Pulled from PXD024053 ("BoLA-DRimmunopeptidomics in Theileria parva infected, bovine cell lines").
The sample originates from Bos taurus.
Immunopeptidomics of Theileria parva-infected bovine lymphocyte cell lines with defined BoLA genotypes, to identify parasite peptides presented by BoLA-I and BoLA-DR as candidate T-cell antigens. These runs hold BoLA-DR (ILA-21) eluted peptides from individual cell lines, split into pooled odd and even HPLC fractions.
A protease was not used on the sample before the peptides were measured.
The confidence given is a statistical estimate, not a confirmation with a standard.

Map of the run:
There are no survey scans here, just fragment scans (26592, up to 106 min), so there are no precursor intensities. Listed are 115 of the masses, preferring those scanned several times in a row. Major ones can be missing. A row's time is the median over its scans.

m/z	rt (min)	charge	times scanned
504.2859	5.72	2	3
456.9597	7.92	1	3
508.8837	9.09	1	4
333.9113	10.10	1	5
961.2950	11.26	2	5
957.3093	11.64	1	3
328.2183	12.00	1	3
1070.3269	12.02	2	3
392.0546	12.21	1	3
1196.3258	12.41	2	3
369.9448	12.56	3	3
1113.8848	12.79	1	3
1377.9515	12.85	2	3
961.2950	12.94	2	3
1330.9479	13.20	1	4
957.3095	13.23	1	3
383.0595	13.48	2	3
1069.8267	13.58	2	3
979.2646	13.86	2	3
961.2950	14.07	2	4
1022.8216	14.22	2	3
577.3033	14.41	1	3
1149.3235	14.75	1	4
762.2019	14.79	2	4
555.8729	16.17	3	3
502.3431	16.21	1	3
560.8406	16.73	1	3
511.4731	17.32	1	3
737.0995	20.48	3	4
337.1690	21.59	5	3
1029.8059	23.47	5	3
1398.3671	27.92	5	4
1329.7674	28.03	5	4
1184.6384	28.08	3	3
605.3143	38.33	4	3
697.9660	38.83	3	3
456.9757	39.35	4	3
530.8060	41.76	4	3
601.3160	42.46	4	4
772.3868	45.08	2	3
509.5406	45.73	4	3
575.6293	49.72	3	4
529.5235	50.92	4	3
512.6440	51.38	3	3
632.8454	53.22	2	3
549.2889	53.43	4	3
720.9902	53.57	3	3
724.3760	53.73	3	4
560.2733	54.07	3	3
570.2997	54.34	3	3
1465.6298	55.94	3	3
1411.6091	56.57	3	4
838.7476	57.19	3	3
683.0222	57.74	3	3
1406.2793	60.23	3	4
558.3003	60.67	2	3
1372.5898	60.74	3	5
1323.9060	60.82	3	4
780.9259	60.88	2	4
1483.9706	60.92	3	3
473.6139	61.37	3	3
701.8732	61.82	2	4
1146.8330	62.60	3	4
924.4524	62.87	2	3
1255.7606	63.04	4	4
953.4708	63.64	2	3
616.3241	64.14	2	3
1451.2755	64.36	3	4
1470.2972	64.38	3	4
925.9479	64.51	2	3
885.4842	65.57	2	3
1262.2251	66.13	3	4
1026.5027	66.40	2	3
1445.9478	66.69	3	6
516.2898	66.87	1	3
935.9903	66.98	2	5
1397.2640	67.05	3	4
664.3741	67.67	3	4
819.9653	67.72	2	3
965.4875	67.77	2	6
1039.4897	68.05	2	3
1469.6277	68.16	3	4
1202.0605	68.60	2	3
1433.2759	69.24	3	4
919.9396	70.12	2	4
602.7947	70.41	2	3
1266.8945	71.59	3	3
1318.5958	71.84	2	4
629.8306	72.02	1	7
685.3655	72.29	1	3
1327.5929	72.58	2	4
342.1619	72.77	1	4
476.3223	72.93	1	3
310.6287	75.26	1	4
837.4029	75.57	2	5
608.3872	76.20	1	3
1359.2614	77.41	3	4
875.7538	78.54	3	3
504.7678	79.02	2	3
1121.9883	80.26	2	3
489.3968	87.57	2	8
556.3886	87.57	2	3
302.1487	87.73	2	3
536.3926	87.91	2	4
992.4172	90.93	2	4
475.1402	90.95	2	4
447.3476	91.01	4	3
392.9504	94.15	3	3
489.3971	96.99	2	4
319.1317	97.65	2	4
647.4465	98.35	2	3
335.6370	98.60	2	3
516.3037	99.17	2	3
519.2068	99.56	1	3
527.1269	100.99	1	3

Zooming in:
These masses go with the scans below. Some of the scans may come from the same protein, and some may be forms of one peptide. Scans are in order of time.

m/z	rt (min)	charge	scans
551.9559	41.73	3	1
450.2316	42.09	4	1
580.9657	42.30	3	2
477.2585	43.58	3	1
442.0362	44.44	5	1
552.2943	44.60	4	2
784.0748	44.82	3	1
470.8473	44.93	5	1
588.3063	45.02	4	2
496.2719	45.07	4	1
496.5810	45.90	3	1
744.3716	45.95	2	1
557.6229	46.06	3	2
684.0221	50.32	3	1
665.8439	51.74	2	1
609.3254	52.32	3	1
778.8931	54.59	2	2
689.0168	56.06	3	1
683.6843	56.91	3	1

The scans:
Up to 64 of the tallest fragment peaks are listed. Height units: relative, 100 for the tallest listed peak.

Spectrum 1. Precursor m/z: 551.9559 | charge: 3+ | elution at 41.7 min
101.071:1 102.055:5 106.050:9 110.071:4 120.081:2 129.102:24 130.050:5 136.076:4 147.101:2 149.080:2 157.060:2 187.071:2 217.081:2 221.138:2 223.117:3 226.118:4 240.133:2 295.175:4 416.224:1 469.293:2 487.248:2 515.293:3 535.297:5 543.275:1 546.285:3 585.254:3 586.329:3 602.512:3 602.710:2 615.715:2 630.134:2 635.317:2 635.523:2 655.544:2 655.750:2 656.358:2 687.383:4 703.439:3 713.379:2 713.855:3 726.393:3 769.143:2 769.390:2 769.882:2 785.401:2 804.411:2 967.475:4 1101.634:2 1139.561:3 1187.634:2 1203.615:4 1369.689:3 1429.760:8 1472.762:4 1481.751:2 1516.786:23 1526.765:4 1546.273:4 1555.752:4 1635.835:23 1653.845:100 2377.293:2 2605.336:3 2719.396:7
Fragment matches:
y4+	416.224
y5+ +V	515.293
y6+ +A	586.329
y7+ +T	687.383
y12+	1429.760
y13+ +S	1516.786
b6+	804.411
b7+ +Y	967.475
b9+ +TA	1139.561
b12+ +VSR	1481.751
p-NH3+++	546.285
p+	1653.845
imm. H	110.071
imm. F	120.081
imm. Y	136.076
Match: HSLRYFYTAVSRPG
Estimated confidence: 99%
Alternatives: none close
Protein: MHC class I antigen (A0A7S6SPV5)

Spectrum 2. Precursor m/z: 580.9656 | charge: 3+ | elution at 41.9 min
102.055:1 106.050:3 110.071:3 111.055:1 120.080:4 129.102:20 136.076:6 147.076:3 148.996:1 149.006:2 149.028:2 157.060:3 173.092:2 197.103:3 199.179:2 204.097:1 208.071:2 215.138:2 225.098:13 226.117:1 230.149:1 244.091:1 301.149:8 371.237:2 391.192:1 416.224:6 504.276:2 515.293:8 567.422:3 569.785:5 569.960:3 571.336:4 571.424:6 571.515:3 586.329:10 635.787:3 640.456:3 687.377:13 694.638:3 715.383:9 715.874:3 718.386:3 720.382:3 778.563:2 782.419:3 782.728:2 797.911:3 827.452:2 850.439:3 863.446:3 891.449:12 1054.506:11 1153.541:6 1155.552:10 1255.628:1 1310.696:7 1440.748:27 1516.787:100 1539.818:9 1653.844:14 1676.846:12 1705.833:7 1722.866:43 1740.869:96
Compared with scan 1, this peptide measures about 87.03 Da heavier. Shared peaks include scan 1's y4+, y5+, y6+, y7+ and y13+. Moved by the same mass: that scan's b6+ to 891.449 (b7+ here), b7+ to 1054.506 (b8+ here).
Fragment matches:
y2+ +PG	173.092
y4+ +SR	416.224
y5+ +V	515.293
y6+ +A	586.329
y7+ +T	687.377
y8+ +Y	850.439
y12++	715.383
y13+ +S	1516.787
y14+ +H	1653.844
b2+ +SH	225.098
b7+	891.449
b8+ +Y	1054.506
b9+ +T	1155.552
a2+	197.103
a7+	863.446
p+	1740.869
imm. H	110.071
imm. F	120.080
imm. Y	136.076
Match: SHSLRYFYTAVSRPG
Estimated confidence: 99%
Alternatives: none close
Protein: MHC class I antigen (A0A7S6SPV5)

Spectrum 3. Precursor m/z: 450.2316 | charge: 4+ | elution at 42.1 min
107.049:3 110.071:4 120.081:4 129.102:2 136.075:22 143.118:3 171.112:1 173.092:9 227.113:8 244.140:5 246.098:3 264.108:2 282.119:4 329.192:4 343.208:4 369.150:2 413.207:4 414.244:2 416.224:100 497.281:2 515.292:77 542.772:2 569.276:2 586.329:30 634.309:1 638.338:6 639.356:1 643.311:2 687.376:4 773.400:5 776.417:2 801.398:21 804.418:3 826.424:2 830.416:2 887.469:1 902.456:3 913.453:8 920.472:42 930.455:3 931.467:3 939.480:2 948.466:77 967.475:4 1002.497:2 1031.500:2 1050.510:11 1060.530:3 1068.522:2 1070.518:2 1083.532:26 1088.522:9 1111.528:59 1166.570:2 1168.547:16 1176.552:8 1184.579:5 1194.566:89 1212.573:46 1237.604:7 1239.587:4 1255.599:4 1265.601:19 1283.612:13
Against scan 2, the neutral mass is about 57.02 Da heavier. The peaks in common include scan 2's y2+, y4+, y5+, y6+ and y7+. Moved by the same mass: that scan's b2+ to 282.119 (b3+ here), b7+ to 948.466 (b8+ here), b8+ to 1111.528 (b9+ here), b9+ to 1212.573 (b10+ here).
Fragment matches:
y2+ +PG	173.092
y3+ +R	329.192
y4+ +S	416.224
y5+ +V	515.292
y6+ +A	586.329
y7+ +T	687.376
b3+ +GSH	282.119
b4+ +S	369.150
b6+ +LR	638.338
b7+ +Y	801.398
b8+ +F	948.466
b9+ +Y	1111.528
b10+ +T	1212.573
b11+ +A	1283.612
y5-H2O+	497.281
b3-H2O+	264.108
b8-H2O+	930.455
b10-H2O+	1194.566
b11-H2O+	1265.601
a7+	773.400
a8+	920.472
a9+	1083.532
a10+	1184.579
AV-CO internal	143.118
AV internal	171.112
SR internal	244.140
VSR internal	343.208
AVSR internal	414.244
imm. H	110.071
imm. F	120.081
imm. Y	136.075
b8-H2O+ M+1	931.467
Match: GSHSLRYFYTAVSRPG
Estimated confidence: 99%
Alternatives: none close
Protein: MHC class I antigen (A0A7S6SPV5)

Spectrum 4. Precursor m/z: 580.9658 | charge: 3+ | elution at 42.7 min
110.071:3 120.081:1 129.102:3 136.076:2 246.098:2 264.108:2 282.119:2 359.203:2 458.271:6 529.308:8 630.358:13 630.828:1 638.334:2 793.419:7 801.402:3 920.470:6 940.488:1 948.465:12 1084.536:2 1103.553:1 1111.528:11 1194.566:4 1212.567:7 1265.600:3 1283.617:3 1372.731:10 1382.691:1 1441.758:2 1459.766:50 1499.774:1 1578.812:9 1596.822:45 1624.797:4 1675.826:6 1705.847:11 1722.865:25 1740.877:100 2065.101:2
Relative to scan 3, the neutral mass is about 57.02 Da lighter. Shared peaks include scan 3's b3+, b6+, b7+, b8+, b9+, b10+ and b11+. Shifted by that mass: scan 3's y4+ to 359.203 (y3+ here), y5+ to 458.271 (y4+ here), y6+ to 529.308 (y5+ here), y7+ to 630.358 (y6+ here).
Fragment matches:
y3+ +SRP	359.203
y4+ +V	458.271
y5+ +A	529.308
y6+ +T	630.358
y7+ +Y	793.419
y8+ +F	940.488
y9+ +Y	1103.553
y11+ +LR	1372.731
y12+ +S	1459.766
y13+ +H	1596.822
b3+ +GSH	282.119
b6+ +SLR	638.334
b7+ +Y	801.402
b8+ +F	948.465
b9+ +Y	1111.528
b10+ +T	1212.567
b11+ +A	1283.617
b12+ +V	1382.691
y12-H2O+	1441.758
y13-H2O+	1578.812
b3-H2O+	264.108
b10-H2O+	1194.566
b11-H2O+	1265.600
a8+	920.470
p+	1740.877
imm. H	110.071
imm. F	120.081
imm. Y	136.076
Match: GSHSLRYFYTAVSRP
Estimated confidence: 99%
Alternatives: none close
Protein: MHC class I antigen (A0A7S6SPV5)

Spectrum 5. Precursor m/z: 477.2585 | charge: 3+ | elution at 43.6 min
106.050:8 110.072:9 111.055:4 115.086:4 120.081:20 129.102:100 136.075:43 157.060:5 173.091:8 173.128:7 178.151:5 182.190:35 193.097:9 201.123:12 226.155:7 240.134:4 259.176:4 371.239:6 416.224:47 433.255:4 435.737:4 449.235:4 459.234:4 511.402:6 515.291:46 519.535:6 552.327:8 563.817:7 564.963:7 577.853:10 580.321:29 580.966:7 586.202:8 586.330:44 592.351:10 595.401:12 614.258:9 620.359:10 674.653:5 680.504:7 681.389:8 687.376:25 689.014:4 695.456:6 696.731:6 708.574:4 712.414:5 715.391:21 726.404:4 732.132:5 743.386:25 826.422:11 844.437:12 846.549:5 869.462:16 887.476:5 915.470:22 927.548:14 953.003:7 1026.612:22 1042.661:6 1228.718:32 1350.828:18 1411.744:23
Against scan 1, this peptide measures about 224.09 Da lighter. The peaks in common include scan 1's y4+, y5+, y6+ and y7+. Moved by the same mass: scan 1's b6+ to 580.321 (b4+ here), b7+ to 743.386 (b5+ here), b9+ to 915.470 (b7+ here).
Fragment matches:
y2+ +PG	173.091
y4+ +SR	416.224
y5+ +V	515.291
y6+ +A	586.330
y7+ +T	687.376
b3+ +LRY	433.255
b4+ +F	580.321
b5+ +Y	743.386
b6+ +T	844.437
b7+ +A	915.470
b6-H2O+	826.422
b7-H2O++	449.235
a4+	552.327
a5+	715.391
a7+	887.476
imm. F	120.081
imm. Y	136.075
Match: LRYFYTAVSRPG
Estimated confidence: 99%
Alternatives: none close
Protein: MHC class I antigen (A0A7S6SPV5)

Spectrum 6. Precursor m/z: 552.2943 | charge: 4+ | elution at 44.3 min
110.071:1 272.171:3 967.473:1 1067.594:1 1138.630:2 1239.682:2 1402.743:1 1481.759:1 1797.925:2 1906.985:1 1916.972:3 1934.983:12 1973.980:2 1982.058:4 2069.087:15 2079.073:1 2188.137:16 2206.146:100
Against scan 1, the neutral mass is about 552.30 Da heavier. The peaks in common include scan 1's b7+ and b12+. Moved by the same mass: scan 1's y5+ to 1067.594 (y10+ here), y6+ to 1138.630 (y11+ here), y7+ to 1239.682 (y12+ here), y12+ to 1982.058 (y17+ here), y13+ to 2069.087 (y18+ here).
Fragment matches:
y2+ +PR	272.171
y10+	1067.594
y11+ +A	1138.630
y12+ +T	1239.682
y13+ +Y	1402.743
y17+	1982.058
y18+ +S	2069.087
b7+	967.473
b12+	1481.759
b17+	1934.983
b17-H2O+	1916.972
a17+	1906.985
p+	2206.146
imm. H	110.071
Match: HSLRYFYTAVSRPGLGEPR
Estimated confidence: 90%
Alternatives: none close
Protein: MHC class I antigen (A0A7S6SPV5)

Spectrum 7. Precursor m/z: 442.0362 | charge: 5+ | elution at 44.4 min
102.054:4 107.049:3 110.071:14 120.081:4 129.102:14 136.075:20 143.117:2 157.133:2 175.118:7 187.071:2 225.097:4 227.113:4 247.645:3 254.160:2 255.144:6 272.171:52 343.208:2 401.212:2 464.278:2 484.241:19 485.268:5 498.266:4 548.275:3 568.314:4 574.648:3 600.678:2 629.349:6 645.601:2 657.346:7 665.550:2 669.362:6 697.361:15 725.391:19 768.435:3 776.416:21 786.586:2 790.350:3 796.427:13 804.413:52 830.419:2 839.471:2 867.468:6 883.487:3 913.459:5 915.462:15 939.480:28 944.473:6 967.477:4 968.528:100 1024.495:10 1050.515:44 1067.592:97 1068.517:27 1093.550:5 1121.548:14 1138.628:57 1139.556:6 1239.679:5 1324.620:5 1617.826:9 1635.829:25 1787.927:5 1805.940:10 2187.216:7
The same neutral mass as scan 6, at another charge and at about the same time. Recurring here: scan 6's b7+, y2+, y10+, y11+ and y12+.
Fragment matches:
y1+ +R	175.118
y2+ +P	272.171
y3+ +E	401.212
y7+	725.391
y9+ +SR	968.528
y10+ +V	1067.592
y11+ +A	1138.628
y12+ +T	1239.679
b2+ +HS	225.097
b4++ +LR	247.645
b5+ +Y	657.346
b6+ +F	804.413
b7+ +Y	967.477
b7++	484.241
b8+ +T	1068.517
b9+ +A	1139.556
b14+	1635.829
b16+ +LG	1805.940
y2-H2O+	254.160
y2-NH3+	255.144
b8-H2O+	1050.515
b9-H2O+	1121.548
b14-H2O+	1617.826
b16-H2O+	1787.927
a5+	629.349
a6+	776.416
a7+	939.480
GE internal	187.071
VSR internal	343.208
imm. E	102.054
imm. H	110.071
imm. F	120.081
imm. Y	136.075
Match: HSLRYFYTAVSRPGLGEPR
Estimated confidence: 99%
Alternatives: none close
Protein: MHC class I antigen (A0A7S6SPV5)

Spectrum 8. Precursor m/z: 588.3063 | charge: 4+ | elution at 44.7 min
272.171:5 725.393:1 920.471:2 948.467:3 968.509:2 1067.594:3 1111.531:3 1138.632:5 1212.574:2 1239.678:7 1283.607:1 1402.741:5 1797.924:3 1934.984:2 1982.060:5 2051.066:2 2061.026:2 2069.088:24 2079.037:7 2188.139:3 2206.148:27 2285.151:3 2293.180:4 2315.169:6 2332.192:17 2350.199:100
Relative to scan 6, this peptide measures about 144.05 Da heavier. The peaks in common include scan 6's y2+, y10+, y11+, y12+, y13+, y17+ and y18+. Shifted by that mass: scan 6's b7+ to 1111.531 (b9+ here), b17+ to 2079.037 (b19+ here).
Fragment matches:
y2+ +PR	272.171
y7+	725.393
y10+ +VSR	1067.594
y11+ +A	1138.632
y12+ +T	1239.678
y13+ +Y	1402.741
y17+	1982.060
y18+ +S	2069.088
y19+ +H	2206.148
y20+ +S	2293.180
b8+	948.467
b9+ +Y	1111.531
b10+ +T	1212.574
b11+ +A	1283.607
b19+	2079.037
y18-H2O+	2051.066
y19-H2O+	2188.139
b19-H2O+	2061.026
a8+	920.471
p+	2350.199
Match: GSHSLRYFYTAVSRPGLGEPR
Estimated confidence: 99%
Alternatives: none close
Protein: MHC class I antigen (A0A7S6SPV5)

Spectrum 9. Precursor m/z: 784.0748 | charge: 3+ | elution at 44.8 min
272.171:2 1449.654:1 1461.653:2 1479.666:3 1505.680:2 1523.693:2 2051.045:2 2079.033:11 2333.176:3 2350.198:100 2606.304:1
Fragment matches:
y2+ +PR	272.171
b19+	2079.033
y18-H2O+	2051.045
p+	2350.198
Match: GSHSLRYFYTAVSRPGLGEPR
Estimated confidence: 60%
Alternatives: none close
Protein: MHC class I antigen (A0A7S6SPV5), if the peptide is right

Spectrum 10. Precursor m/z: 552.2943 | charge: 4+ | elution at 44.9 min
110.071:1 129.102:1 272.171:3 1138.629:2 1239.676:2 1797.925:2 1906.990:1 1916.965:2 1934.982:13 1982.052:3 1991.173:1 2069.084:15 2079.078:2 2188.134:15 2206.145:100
Same precursor as scan 6. Recurring here: scan 6's b17+, y2+, y11+, y12+, y17+ and y18+.
Fragment matches:
y2+ +PR	272.171
y11+	1138.629
y12+ +T	1239.676
y17+	1982.052
y18+ +S	2069.084
b17+	1934.982
b17-H2O+	1916.965
a17+	1906.990
p+	2206.145
imm. H	110.071
Match: HSLRYFYTAVSRPGLGEPR
Estimated confidence: 90%
Alternatives: none close
Protein: MHC class I antigen (A0A7S6SPV5)

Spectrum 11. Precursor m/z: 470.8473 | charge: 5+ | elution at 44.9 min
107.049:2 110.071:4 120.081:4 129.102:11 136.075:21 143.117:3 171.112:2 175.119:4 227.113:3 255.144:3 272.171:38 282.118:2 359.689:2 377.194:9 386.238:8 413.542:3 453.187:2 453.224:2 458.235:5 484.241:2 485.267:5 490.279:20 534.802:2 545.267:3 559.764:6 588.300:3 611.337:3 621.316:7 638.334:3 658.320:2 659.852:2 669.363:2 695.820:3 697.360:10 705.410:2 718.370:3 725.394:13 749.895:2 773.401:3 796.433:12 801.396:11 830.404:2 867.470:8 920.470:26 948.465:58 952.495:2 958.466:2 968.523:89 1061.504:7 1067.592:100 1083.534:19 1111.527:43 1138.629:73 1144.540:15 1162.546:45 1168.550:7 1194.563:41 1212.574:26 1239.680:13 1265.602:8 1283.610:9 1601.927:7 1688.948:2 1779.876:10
The same neutral mass as scan 8, at another charge and at about the same time. The peaks in common include scan 8's b9+, b10+, b11+, y2+, y7+, y10+, y11+ and y12+.
Fragment matches:
y1+ +R	175.119
y2+ +P	272.171
y4+ +GE	458.235
y7+ +PGL	725.394
y9+ +SR	968.523
y10+ +V	1067.592
y11+ +A	1138.629
y12+ +T	1239.680
b3+ +GSH	282.118
b6+ +SLR	638.334
b7+ +Y	801.396
b8+ +F	948.465
b9+ +Y	1111.527
b10+ +T	1212.574
b11+ +A	1283.610
b16+	1779.876
y2-NH3+	255.144
y12-H2O++	611.337
b10-H2O+	1194.563
b11-H2O+	1265.602
a7+	773.401
a8+	920.470
a9+	1083.534
p++++	588.300
AV-CO internal	143.117
AV internal	171.112
imm. H	110.071
imm. F	120.081
imm. Y	136.075
Match: GSHSLRYFYTAVSRPGLGEPR
Estimated confidence: 99%
Alternatives: none close
Protein: MHC class I antigen (A0A7S6SPV5)
Likely also present: KPMSQMRMATPMLMRA, charge 4, m/z 470.74; its peaks: y3+ 377.194, y4+ 490.279, y5+ 621.316, y6+ 718.370, b9+ 1061.504, b10+ 1162.546

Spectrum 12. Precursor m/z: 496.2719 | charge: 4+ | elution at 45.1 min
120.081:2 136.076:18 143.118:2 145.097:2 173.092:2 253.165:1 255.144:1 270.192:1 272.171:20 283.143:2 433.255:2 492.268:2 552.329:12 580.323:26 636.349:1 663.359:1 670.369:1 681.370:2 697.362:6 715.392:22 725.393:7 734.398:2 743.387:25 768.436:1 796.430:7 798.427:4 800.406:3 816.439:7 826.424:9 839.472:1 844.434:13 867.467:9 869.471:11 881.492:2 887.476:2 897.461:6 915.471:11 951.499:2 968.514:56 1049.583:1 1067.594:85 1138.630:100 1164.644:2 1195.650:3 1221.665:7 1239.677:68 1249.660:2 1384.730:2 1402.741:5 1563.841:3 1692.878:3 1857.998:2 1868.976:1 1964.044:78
Against scan 7, the neutral mass is about 224.09 Da lighter. Shared peaks include that scan's y2+, y7+, y10+, y11+ and y12+. Moved by the same mass: scan 7's b5+ to 433.255 (b3+ here), b6+ to 580.323 (b4+ here), b7+ to 743.387 (b5+ here), b8+ to 844.434 (b6+ here), b9+ to 915.471 (b7+ here).
Fragment matches:
y2+ +PR	272.171
y7+	725.393
y8+ +R	881.492
y10+ +VS	1067.594
y11+ +A	1138.630
y12+ +T	1239.677
y13+ +Y	1402.741
y16+ +RYF	1868.976
b2+ +LR	270.192
b3+ +Y	433.255
b4+ +F	580.323
b5+ +Y	743.387
b6+ +T	844.434
b7+ +A	915.471
y2-NH3+	255.144
y9-NH3+	951.499
y10-H2O+	1049.583
y12-H2O+	1221.665
y13-H2O+	1384.730
b2-NH3+	253.165
b6-H2O+	826.424
b7-H2O+	897.461
b14-H2O+	1563.841
b15-H2O+	1692.878
a4+	552.329
a5+	715.392
a6+	816.439
a7+	887.476
TA-CO internal	145.097
TA internal	173.092
imm. F	120.081
imm. Y	136.076
Match: LRYFYTAVSRPGLGEPR
Estimated confidence: 99%
Alternatives: none close
Protein: MHC class I antigen (A0A7S6SPV5)

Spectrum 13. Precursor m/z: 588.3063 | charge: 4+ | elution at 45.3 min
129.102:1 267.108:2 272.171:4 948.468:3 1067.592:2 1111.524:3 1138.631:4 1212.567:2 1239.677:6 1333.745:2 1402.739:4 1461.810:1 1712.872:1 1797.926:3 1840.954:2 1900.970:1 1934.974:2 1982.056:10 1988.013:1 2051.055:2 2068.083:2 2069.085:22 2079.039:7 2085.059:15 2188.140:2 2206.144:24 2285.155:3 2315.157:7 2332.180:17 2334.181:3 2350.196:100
Same precursor as scan 8. Shared peaks include scan 8's y2+, y10+, y11+, y12+, y13+, y17+, y18+ and y19+.
Fragment matches:
y2+ +PR	272.171
y10+	1067.592
y11+ +A	1138.631
y12+ +T	1239.677
y13+ +Y	1402.739
y15+ +YF	1712.872
y17+ +LR	1982.056
y18+ +S	2069.085
y19+ +H	2206.144
b8+	948.468
b9+ +Y	1111.524
b10+ +T	1212.567
b19+	2079.039
y19-H2O+	2188.140
p+	2350.196
Match: GSHSLRYFYTAVSRPGLGEPR
Estimated confidence: 90%
Alternatives: none close
Protein: MHC class I antigen (A0A7S6SPV5)

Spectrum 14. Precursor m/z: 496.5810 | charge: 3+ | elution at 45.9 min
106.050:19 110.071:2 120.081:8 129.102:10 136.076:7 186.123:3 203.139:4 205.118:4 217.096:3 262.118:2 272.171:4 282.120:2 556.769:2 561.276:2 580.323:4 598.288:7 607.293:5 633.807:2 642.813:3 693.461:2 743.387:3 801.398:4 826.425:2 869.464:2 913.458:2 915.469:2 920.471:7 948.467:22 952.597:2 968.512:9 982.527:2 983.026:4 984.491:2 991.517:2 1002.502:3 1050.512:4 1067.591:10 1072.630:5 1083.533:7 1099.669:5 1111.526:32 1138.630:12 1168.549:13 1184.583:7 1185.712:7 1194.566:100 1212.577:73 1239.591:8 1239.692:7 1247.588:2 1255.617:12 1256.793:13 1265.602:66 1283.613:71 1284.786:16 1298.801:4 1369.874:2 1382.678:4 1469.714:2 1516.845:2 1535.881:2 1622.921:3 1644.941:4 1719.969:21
Compared with scan 4, this peptide measures about 253.15 Da lighter. Shared peaks include that scan's b3+, b7+, b8+, b9+, b10+, b11+ and b12+. Moved by the same mass: that scan's y3+ to 106.050 (y1+ here), y4+ to 205.118 (y2+ here).
Fragment matches:
y1+ +S	106.050
y2+ +V	205.118
b3+ +GSH	282.120
b7+	801.398
b8+ +F	948.467
b9+ +Y	1111.526
b10+ +T	1212.577
b11+ +A	1283.613
b12+ +V	1382.678
b10-H2O+	1194.566
b11-H2O+	1265.602
a8+	920.471
a9+	1083.533
a10+	1184.583
a11+	1255.617
LRYF internal	580.323
imm. H	110.071
imm. F	120.081
imm. Y	136.076
Match: GSHSLRYFYTAVS
Estimated confidence: 99%
Alternatives: none close
Protein: MHC class I antigen (A0A7S6SPV5)

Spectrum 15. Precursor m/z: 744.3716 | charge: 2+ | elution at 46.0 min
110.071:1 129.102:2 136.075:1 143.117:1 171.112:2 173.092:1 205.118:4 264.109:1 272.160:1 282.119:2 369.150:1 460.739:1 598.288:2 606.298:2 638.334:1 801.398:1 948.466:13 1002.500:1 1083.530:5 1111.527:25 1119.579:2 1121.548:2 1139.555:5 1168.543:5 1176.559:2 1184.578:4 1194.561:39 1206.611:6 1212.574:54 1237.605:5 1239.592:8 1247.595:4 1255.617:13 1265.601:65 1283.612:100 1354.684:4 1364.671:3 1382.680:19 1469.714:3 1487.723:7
Same neutral mass as scan 14, in a different charge state and at about the same time. Recurring here: that scan's b3+, b7+, b8+, b9+, b10+, b11+, b12+ and y2+.
Fragment matches:
y2+ +VS	205.118
y9+	1119.579
y10+ +S	1206.611
b3+ +GSH	282.119
b4+ +S	369.150
b6+ +LR	638.334
b7+ +Y	801.398
b8+ +F	948.466
b9+ +Y	1111.527
b10+ +T	1212.574
b11+ +A	1283.612
b12+ +V	1382.680
b3-H2O+	264.109
b10-H2O+	1194.561
b11-H2O+	1265.601
b12-H2O+	1364.671
a9+	1083.530
a10+	1184.578
a11+	1255.617
a12+	1354.684
p+	1487.723
AV-CO internal	143.117
AV internal	171.112
TA internal	173.092
TAV internal	272.160
imm. H	110.071
imm. Y	136.075
Match: GSHSLRYFYTAVS
Estimated confidence: 99%
Alternatives: none close
Protein: MHC class I antigen (A0A7S6SPV5)

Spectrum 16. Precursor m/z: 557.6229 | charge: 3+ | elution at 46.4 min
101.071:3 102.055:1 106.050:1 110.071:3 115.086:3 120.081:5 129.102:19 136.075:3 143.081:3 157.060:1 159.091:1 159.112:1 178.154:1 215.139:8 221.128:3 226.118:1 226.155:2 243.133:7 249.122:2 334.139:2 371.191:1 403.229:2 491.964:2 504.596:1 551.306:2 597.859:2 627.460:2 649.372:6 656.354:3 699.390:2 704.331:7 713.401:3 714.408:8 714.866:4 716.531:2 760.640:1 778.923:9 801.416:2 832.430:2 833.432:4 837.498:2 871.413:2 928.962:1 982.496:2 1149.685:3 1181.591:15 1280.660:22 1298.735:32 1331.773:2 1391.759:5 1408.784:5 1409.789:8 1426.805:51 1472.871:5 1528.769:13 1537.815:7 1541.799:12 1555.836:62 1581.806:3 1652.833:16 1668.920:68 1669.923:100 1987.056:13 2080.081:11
Fragment matches:
y2+ +WE	334.139
y7+	982.496
y9+ +AQ	1181.591
y10+ +V	1280.660
y12+ +TF	1528.769
b2+ +AA	143.081
y6-H2O+	801.416
y13-H2O+	1581.806
b3-H2O+	226.118
a2+	115.086
imm. Q	101.071
imm. E	102.055
imm. F	120.081
imm. Y	136.075
imm. W	159.091
Match: AATFVAQYTKQKWE
Estimated confidence: 90%
Alternatives: none close
Protein: a variant or close relative of MHC class I antigen (A0A7S6SPV5)
Likely also present: LEQPRIVKWDRDL, charge 3, m/z 556.65; its peaks: b2+ 243.133, b3+ 371.191, y3+ 403.229, y5+ 704.331, y6+ 832.430

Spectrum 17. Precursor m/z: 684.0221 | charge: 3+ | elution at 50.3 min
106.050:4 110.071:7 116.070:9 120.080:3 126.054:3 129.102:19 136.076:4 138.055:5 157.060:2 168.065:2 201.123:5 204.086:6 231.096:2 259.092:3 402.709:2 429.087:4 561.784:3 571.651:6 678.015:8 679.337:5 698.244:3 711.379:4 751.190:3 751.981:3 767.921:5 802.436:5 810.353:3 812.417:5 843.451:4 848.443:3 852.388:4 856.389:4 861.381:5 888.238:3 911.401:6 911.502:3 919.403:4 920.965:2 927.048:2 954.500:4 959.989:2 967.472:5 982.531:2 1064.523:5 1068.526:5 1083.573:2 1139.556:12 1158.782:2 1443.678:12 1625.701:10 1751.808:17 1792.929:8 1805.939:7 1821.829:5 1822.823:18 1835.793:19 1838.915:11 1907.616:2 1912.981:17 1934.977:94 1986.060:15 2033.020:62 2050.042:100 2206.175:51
Compared with scan 7, the neutral mass is about 156.10 Da lighter. Shared peaks include that scan's b7+, b8+, b9+ and b16+. Moved by the same mass: that scan's y2+ to 116.070 (y1+ here), y9+ to 812.417 (y8+ here), y10+ to 911.502 (y9+ here), y11+ to 982.531 (y10+ here), y12+ to 1083.573 (y11+ here).
Fragment matches:
y1+ +P	116.070
y8+	812.417
y9+ +V	911.502
y10+ +A	982.531
y11+ +T	1083.573
y17+	1912.981
b6++	402.709
b7+ +Y	967.472
b8+ +T	1068.526
b9+ +A	1139.556
b16+	1805.939
b17+ +E	1934.977
p-H2O+++	678.015
p+	2050.042
imm. H	110.071
imm. F	120.080
imm. Y	136.076
Match: HSLRYFYTAVSRPGLGEP
Estimated confidence: 90%
Alternatives: none close
Protein: MHC class I antigen (A0A7S6SPV5)

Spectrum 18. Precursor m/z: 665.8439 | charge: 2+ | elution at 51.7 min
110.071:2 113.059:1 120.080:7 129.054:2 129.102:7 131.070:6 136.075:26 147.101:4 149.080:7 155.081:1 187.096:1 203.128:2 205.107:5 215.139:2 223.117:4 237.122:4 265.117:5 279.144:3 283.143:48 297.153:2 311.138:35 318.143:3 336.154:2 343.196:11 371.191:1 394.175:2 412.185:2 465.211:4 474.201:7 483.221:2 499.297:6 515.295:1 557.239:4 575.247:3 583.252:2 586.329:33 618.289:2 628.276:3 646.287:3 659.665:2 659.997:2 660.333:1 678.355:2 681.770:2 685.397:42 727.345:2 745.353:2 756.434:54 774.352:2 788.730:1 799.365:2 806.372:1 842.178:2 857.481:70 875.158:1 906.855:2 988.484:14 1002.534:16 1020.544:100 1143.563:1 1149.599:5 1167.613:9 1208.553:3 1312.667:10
Fragment matches:
y4+	343.196
y5+ +R	499.297
y6+ +S	586.329
y7+ +V	685.397
y8+ +A	756.434
y9+ +T	857.481
y10+ +Y	1020.544
y11+ +F	1167.613
b2+ +YF	311.138
b3+ +Y	474.201
b4+ +T	575.247
b5+ +A	646.287
b6+ +V	745.353
b8+ +SR	988.484
y10-H2O+	1002.534
y11-H2O+	1149.599
b4-H2O+	557.239
b5-H2O+	628.276
b6-H2O+	727.345
a2+	283.143
a5+	618.289
PG internal	155.081
YT-CO internal	237.122
YT internal	265.117
YTA-H2O internal	318.143
YTA internal	336.154
FYT-H2O internal	394.175
FYT internal	412.185
FYTA internal	483.221
imm. F	120.080
imm. Y	136.075
Match: YFYTAVSRPGLG
Estimated confidence: 99%
Alternatives: none close
Protein: MHC class I antigen (A0A7S6SPV5)

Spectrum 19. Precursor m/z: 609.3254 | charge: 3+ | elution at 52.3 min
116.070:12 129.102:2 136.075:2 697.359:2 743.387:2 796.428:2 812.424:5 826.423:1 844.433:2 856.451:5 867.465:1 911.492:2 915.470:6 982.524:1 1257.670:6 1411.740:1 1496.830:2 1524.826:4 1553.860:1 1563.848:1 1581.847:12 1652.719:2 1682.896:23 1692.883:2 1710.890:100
Against scan 12, this peptide measures about 156.10 Da lighter. The peaks in common include scan 12's b5+, b6+ and b7+. Shifted by that mass: scan 12's y2+ to 116.070 (y1+ here), y10+ to 911.492 (y9+ here), y11+ to 982.524 (y10+ here).
Fragment matches:
y1+ +P	116.070
y8+	812.424
y9+ +V	911.492
y10+ +A	982.524
y13++ +FYT	697.359
b5+	743.387
b6+ +T	844.433
b7+ +A	915.470
b10+ +VSR	1257.670
b12+ +PG	1411.740
b13+ +L	1524.826
b14+ +G	1581.847
b15+ +E	1710.890
b6-H2O+	826.423
b14-H2O+	1563.848
b15-H2O+	1692.883
a13+	1496.830
a14+	1553.860
a15+	1682.896
imm. Y	136.075
Match: LRYFYTAVSRPGLGEP
Estimated confidence: 99%
Alternatives: none close
Protein: MHC class I antigen (A0A7S6SPV5)

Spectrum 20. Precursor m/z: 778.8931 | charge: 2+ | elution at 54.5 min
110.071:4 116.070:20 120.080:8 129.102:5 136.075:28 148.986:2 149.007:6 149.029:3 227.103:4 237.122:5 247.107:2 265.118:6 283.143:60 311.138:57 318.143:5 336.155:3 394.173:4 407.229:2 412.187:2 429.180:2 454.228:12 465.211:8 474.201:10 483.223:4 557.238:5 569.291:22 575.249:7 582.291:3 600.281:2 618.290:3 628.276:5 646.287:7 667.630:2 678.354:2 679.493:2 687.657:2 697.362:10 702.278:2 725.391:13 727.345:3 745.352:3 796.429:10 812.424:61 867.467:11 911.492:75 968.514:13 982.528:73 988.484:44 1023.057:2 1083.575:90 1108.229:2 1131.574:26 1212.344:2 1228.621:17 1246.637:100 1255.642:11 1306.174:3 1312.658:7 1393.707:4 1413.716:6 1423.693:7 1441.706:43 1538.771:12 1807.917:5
Compared with scan 18, the neutral mass is about 226.10 Da heavier. The peaks in common include that scan's b2+, b3+, b4+, b5+, b6+ and b8+. Shifted by that mass: that scan's y4+ to 569.291 (y6+ here), y5+ to 725.391 (y7+ here), y6+ to 812.424 (y8+ here), y7+ to 911.492 (y9+ here), y8+ to 982.528 (y10+ here).
Fragment matches:
y1+ +P	116.070
y6+	569.291
y7+ +R	725.391
y8+ +S	812.424
y9+ +V	911.492
y10+ +A	982.528
y11+ +T	1083.575
y12+ +Y	1246.637
y13+ +F	1393.707
y13++	697.362
b2+ +YF	311.138
b3+ +Y	474.201
b4+ +T	575.249
b5+ +A	646.287
b6+ +V	745.352
b8+ +SR	988.484
b11+ +PGL	1255.642
b12+ +G	1312.658
b13+ +E	1441.706
y2-H2O+	227.103
y5-H2O+	454.228
y12-H2O+	1228.621
b4-H2O+	557.238
b5-H2O+	628.276
b6-H2O+	727.345
b13-H2O+	1423.693
a2+	283.143
a5+	618.290
a13+	1413.716
YT-CO internal	237.122
YT-H2O internal	247.107
YT internal	265.118
YTA-H2O internal	318.143
YTA internal	336.155
FYT-H2O internal	394.173
FYT internal	412.187
FYTA internal	483.223
imm. F	120.080
imm. Y	136.075
Match: YFYTAVSRPGLGEP
Estimated confidence: 99%
Alternatives: none close
Protein: MHC class I antigen (A0A7S6SPV5)

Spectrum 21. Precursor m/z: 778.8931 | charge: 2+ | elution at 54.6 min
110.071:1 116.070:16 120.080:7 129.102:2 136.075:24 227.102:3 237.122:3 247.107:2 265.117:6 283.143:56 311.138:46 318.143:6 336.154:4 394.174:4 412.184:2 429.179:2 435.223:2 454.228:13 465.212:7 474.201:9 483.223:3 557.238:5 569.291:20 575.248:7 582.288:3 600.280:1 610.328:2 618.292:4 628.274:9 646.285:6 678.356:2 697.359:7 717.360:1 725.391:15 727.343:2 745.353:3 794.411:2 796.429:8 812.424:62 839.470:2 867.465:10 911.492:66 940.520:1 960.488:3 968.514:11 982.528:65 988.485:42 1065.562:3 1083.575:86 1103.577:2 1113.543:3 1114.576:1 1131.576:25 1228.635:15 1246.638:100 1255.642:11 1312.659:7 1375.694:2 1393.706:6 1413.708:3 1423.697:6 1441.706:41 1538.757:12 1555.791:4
The same precursor as scan 20 and at about the same time. Shared peaks include that scan's y7+, y8+, y9+, y10+, y11+, y12+, y13+ and y13++.
Fragment matches:
y1+ +P	116.070
y6+	569.291
y7+ +R	725.391
y8+ +S	812.424
y9+ +V	911.492
y10+ +A	982.528
y11+ +T	1083.575
y12+ +Y	1246.638
y13+ +F	1393.706
y13++	697.359
b2+ +YF	311.138
b3+ +Y	474.201
b4+ +T	575.248
b5+ +A	646.285
b6+ +V	745.353
b8+ +SR	988.485
b11+ +PGL	1255.642
b12+ +G	1312.659
b13+ +E	1441.706
y2-H2O+	227.102
y5-H2O+	454.228
y8-H2O+	794.411
y11-H2O+	1065.562
y12-H2O+	1228.635
y13-H2O+	1375.694
b4-H2O+	557.238
b5-H2O+	628.274
b6-H2O+	727.343
b13-H2O+	1423.697
a2+	283.143
a5+	618.292
a6+	717.360
a8+	960.488
a13+	1413.708
YT-CO internal	237.122
YT-H2O internal	247.107
YT internal	265.117
YTA-H2O internal	318.143
YTA internal	336.154
FYT-H2O internal	394.174
FYT internal	412.184
YTAV internal	435.223
FYTA internal	483.223
imm. F	120.080
imm. Y	136.075
Match: YFYTAVSRPGLGEP
Estimated confidence: 99%
Alternatives: none close
Protein: MHC class I antigen (A0A7S6SPV5)

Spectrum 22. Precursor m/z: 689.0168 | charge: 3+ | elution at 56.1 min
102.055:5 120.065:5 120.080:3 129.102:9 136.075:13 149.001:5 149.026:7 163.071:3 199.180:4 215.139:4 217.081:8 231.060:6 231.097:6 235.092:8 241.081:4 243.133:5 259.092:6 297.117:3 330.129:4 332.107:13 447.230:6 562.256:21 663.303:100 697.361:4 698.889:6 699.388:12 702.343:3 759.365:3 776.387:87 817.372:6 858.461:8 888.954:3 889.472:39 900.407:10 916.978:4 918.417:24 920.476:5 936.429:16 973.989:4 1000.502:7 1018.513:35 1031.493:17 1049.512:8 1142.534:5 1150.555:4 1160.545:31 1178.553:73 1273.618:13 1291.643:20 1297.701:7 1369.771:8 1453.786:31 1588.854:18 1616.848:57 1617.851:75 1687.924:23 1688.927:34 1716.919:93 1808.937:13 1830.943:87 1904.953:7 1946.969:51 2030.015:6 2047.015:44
Fragment matches:
y1+ +T	120.065
y2+ +D	235.092
b7+	697.361
b12+	1297.701
b13++ +V	698.889
b14+ +G	1453.786
b15+ +Y	1616.848
b16++ +V	858.461
b17+ +D	1830.943
y1-H2O+	102.055
y2-H2O+	217.081
y3-H2O+	332.107
VDD internal	330.129
imm. F	120.080
imm. Y	136.075
b15+ M+1	1617.851
Match: SRPGLGEPRFISVGYVDDT
Estimated confidence: 90%
Alternatives: none close
Protein: a variant or close relative of MHC class I antigen (A0A7S6SPV5)
Likely also present: EEYGKIDTIEIITDRQSG, charge 3, m/z 689.68; its peaks: y2+ 163.071, b2+ 259.092, y4+ 447.230, y5+ 562.256, y6+ 663.303, y7+ 776.387, y8+ 889.472, b8+ 936.429, y9+ 1018.513, b9+ 1049.512, b10+ 1178.553, b11+ 1291.643, y14+ 1588.854, y16+ 1808.937, b16+ 1904.953

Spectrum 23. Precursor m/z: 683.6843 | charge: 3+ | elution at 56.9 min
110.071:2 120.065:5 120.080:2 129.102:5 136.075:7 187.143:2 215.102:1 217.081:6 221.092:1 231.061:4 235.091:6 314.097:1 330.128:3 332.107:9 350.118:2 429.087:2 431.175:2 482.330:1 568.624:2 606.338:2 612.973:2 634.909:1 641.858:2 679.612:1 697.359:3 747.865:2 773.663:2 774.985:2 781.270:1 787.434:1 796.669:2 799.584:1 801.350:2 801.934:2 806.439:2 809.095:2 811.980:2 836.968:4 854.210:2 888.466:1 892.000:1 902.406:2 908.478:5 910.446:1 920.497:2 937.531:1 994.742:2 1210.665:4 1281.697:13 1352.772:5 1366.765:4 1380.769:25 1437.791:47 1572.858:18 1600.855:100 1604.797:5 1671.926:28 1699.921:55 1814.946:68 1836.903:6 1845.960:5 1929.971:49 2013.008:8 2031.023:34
Fragment matches:
y1+ +T	120.065
y2+ +D	235.091
y3+ +D	350.118
b7+	697.359
b11+	1210.665
b12+ +A	1281.697
b13+ +V	1380.769
b14+ +G	1437.791
b15+ +Y	1600.855
b16+ +V	1699.921
b17+ +D	1814.946
b18+ +D	1929.971
y2-H2O+	217.081
y3-H2O+	332.107
y4-H2O+	431.175
a13+	1352.772
a15+	1572.858
a16+	1671.926
VD internal	215.102
GY internal	221.092
DD internal	231.061
VDD internal	330.128
imm. F	120.080
imm. Y	136.075
Match: SRPGLGEPRFIAVGYVDDT
Estimated confidence: 95%
Alternatives: VSRPGLGEPGFIAVGYVDDT [5%]
Protein: MHC class I antigen (A0A7S6SPV5)

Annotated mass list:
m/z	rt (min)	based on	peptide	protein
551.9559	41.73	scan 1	HSLRYFYTAVSRPG	MHC class I antigen (A0A7S6SPV5)
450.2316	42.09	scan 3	GSHSLRYFYTAVSRPG	MHC class I antigen (A0A7S6SPV5)
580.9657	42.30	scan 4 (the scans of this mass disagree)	GSHSLRYFYTAVSRP	MHC class I antigen (A0A7S6SPV5)
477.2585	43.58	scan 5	LRYFYTAVSRPG	MHC class I antigen (A0A7S6SPV5)
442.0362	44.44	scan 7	HSLRYFYTAVSRPGLGEPR	MHC class I antigen (A0A7S6SPV5)
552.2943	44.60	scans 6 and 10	HSLRYFYTAVSRPGLGEPR	MHC class I antigen (A0A7S6SPV5)
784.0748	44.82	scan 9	GSHSLRYFYTAVSRPGLGEPR (uncertain)	MHC class I antigen (A0A7S6SPV5), if the peptide is right
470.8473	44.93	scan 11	GSHSLRYFYTAVSRPGLGEPR	MHC class I antigen (A0A7S6SPV5)
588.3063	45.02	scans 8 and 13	GSHSLRYFYTAVSRPGLGEPR	MHC class I antigen (A0A7S6SPV5)
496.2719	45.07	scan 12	LRYFYTAVSRPGLGEPR	MHC class I antigen (A0A7S6SPV5)
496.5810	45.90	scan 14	GSHSLRYFYTAVS	MHC class I antigen (A0A7S6SPV5)
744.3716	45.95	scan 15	GSHSLRYFYTAVS	MHC class I antigen (A0A7S6SPV5)
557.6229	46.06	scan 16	AATFVAQYTKQKWE	a variant or close relative of MHC class I antigen (A0A7S6SPV5)
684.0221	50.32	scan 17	HSLRYFYTAVSRPGLGEP	MHC class I antigen (A0A7S6SPV5)
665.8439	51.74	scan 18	YFYTAVSRPGLG	MHC class I antigen (A0A7S6SPV5)
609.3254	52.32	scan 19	LRYFYTAVSRPGLGEP	MHC class I antigen (A0A7S6SPV5)
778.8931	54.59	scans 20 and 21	YFYTAVSRPGLGEP	MHC class I antigen (A0A7S6SPV5)
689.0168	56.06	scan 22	SRPGLGEPRFISVGYVDDT	a variant or close relative of MHC class I antigen (A0A7S6SPV5)
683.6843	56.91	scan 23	SRPGLGEPRFIAVGYVDDT	MHC class I antigen (A0A7S6SPV5)

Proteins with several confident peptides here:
- Scans 1, 2, 3, 4, 5, 6, 7, 8, 10, 11, 12, 13, 14, 15, 16, 17, 18, 19, 20, 21, 22 and 23: 16 peptides of MHC class I antigen (A0A7S6SPV5) or of its close relatives. Scan 9 may belong here too.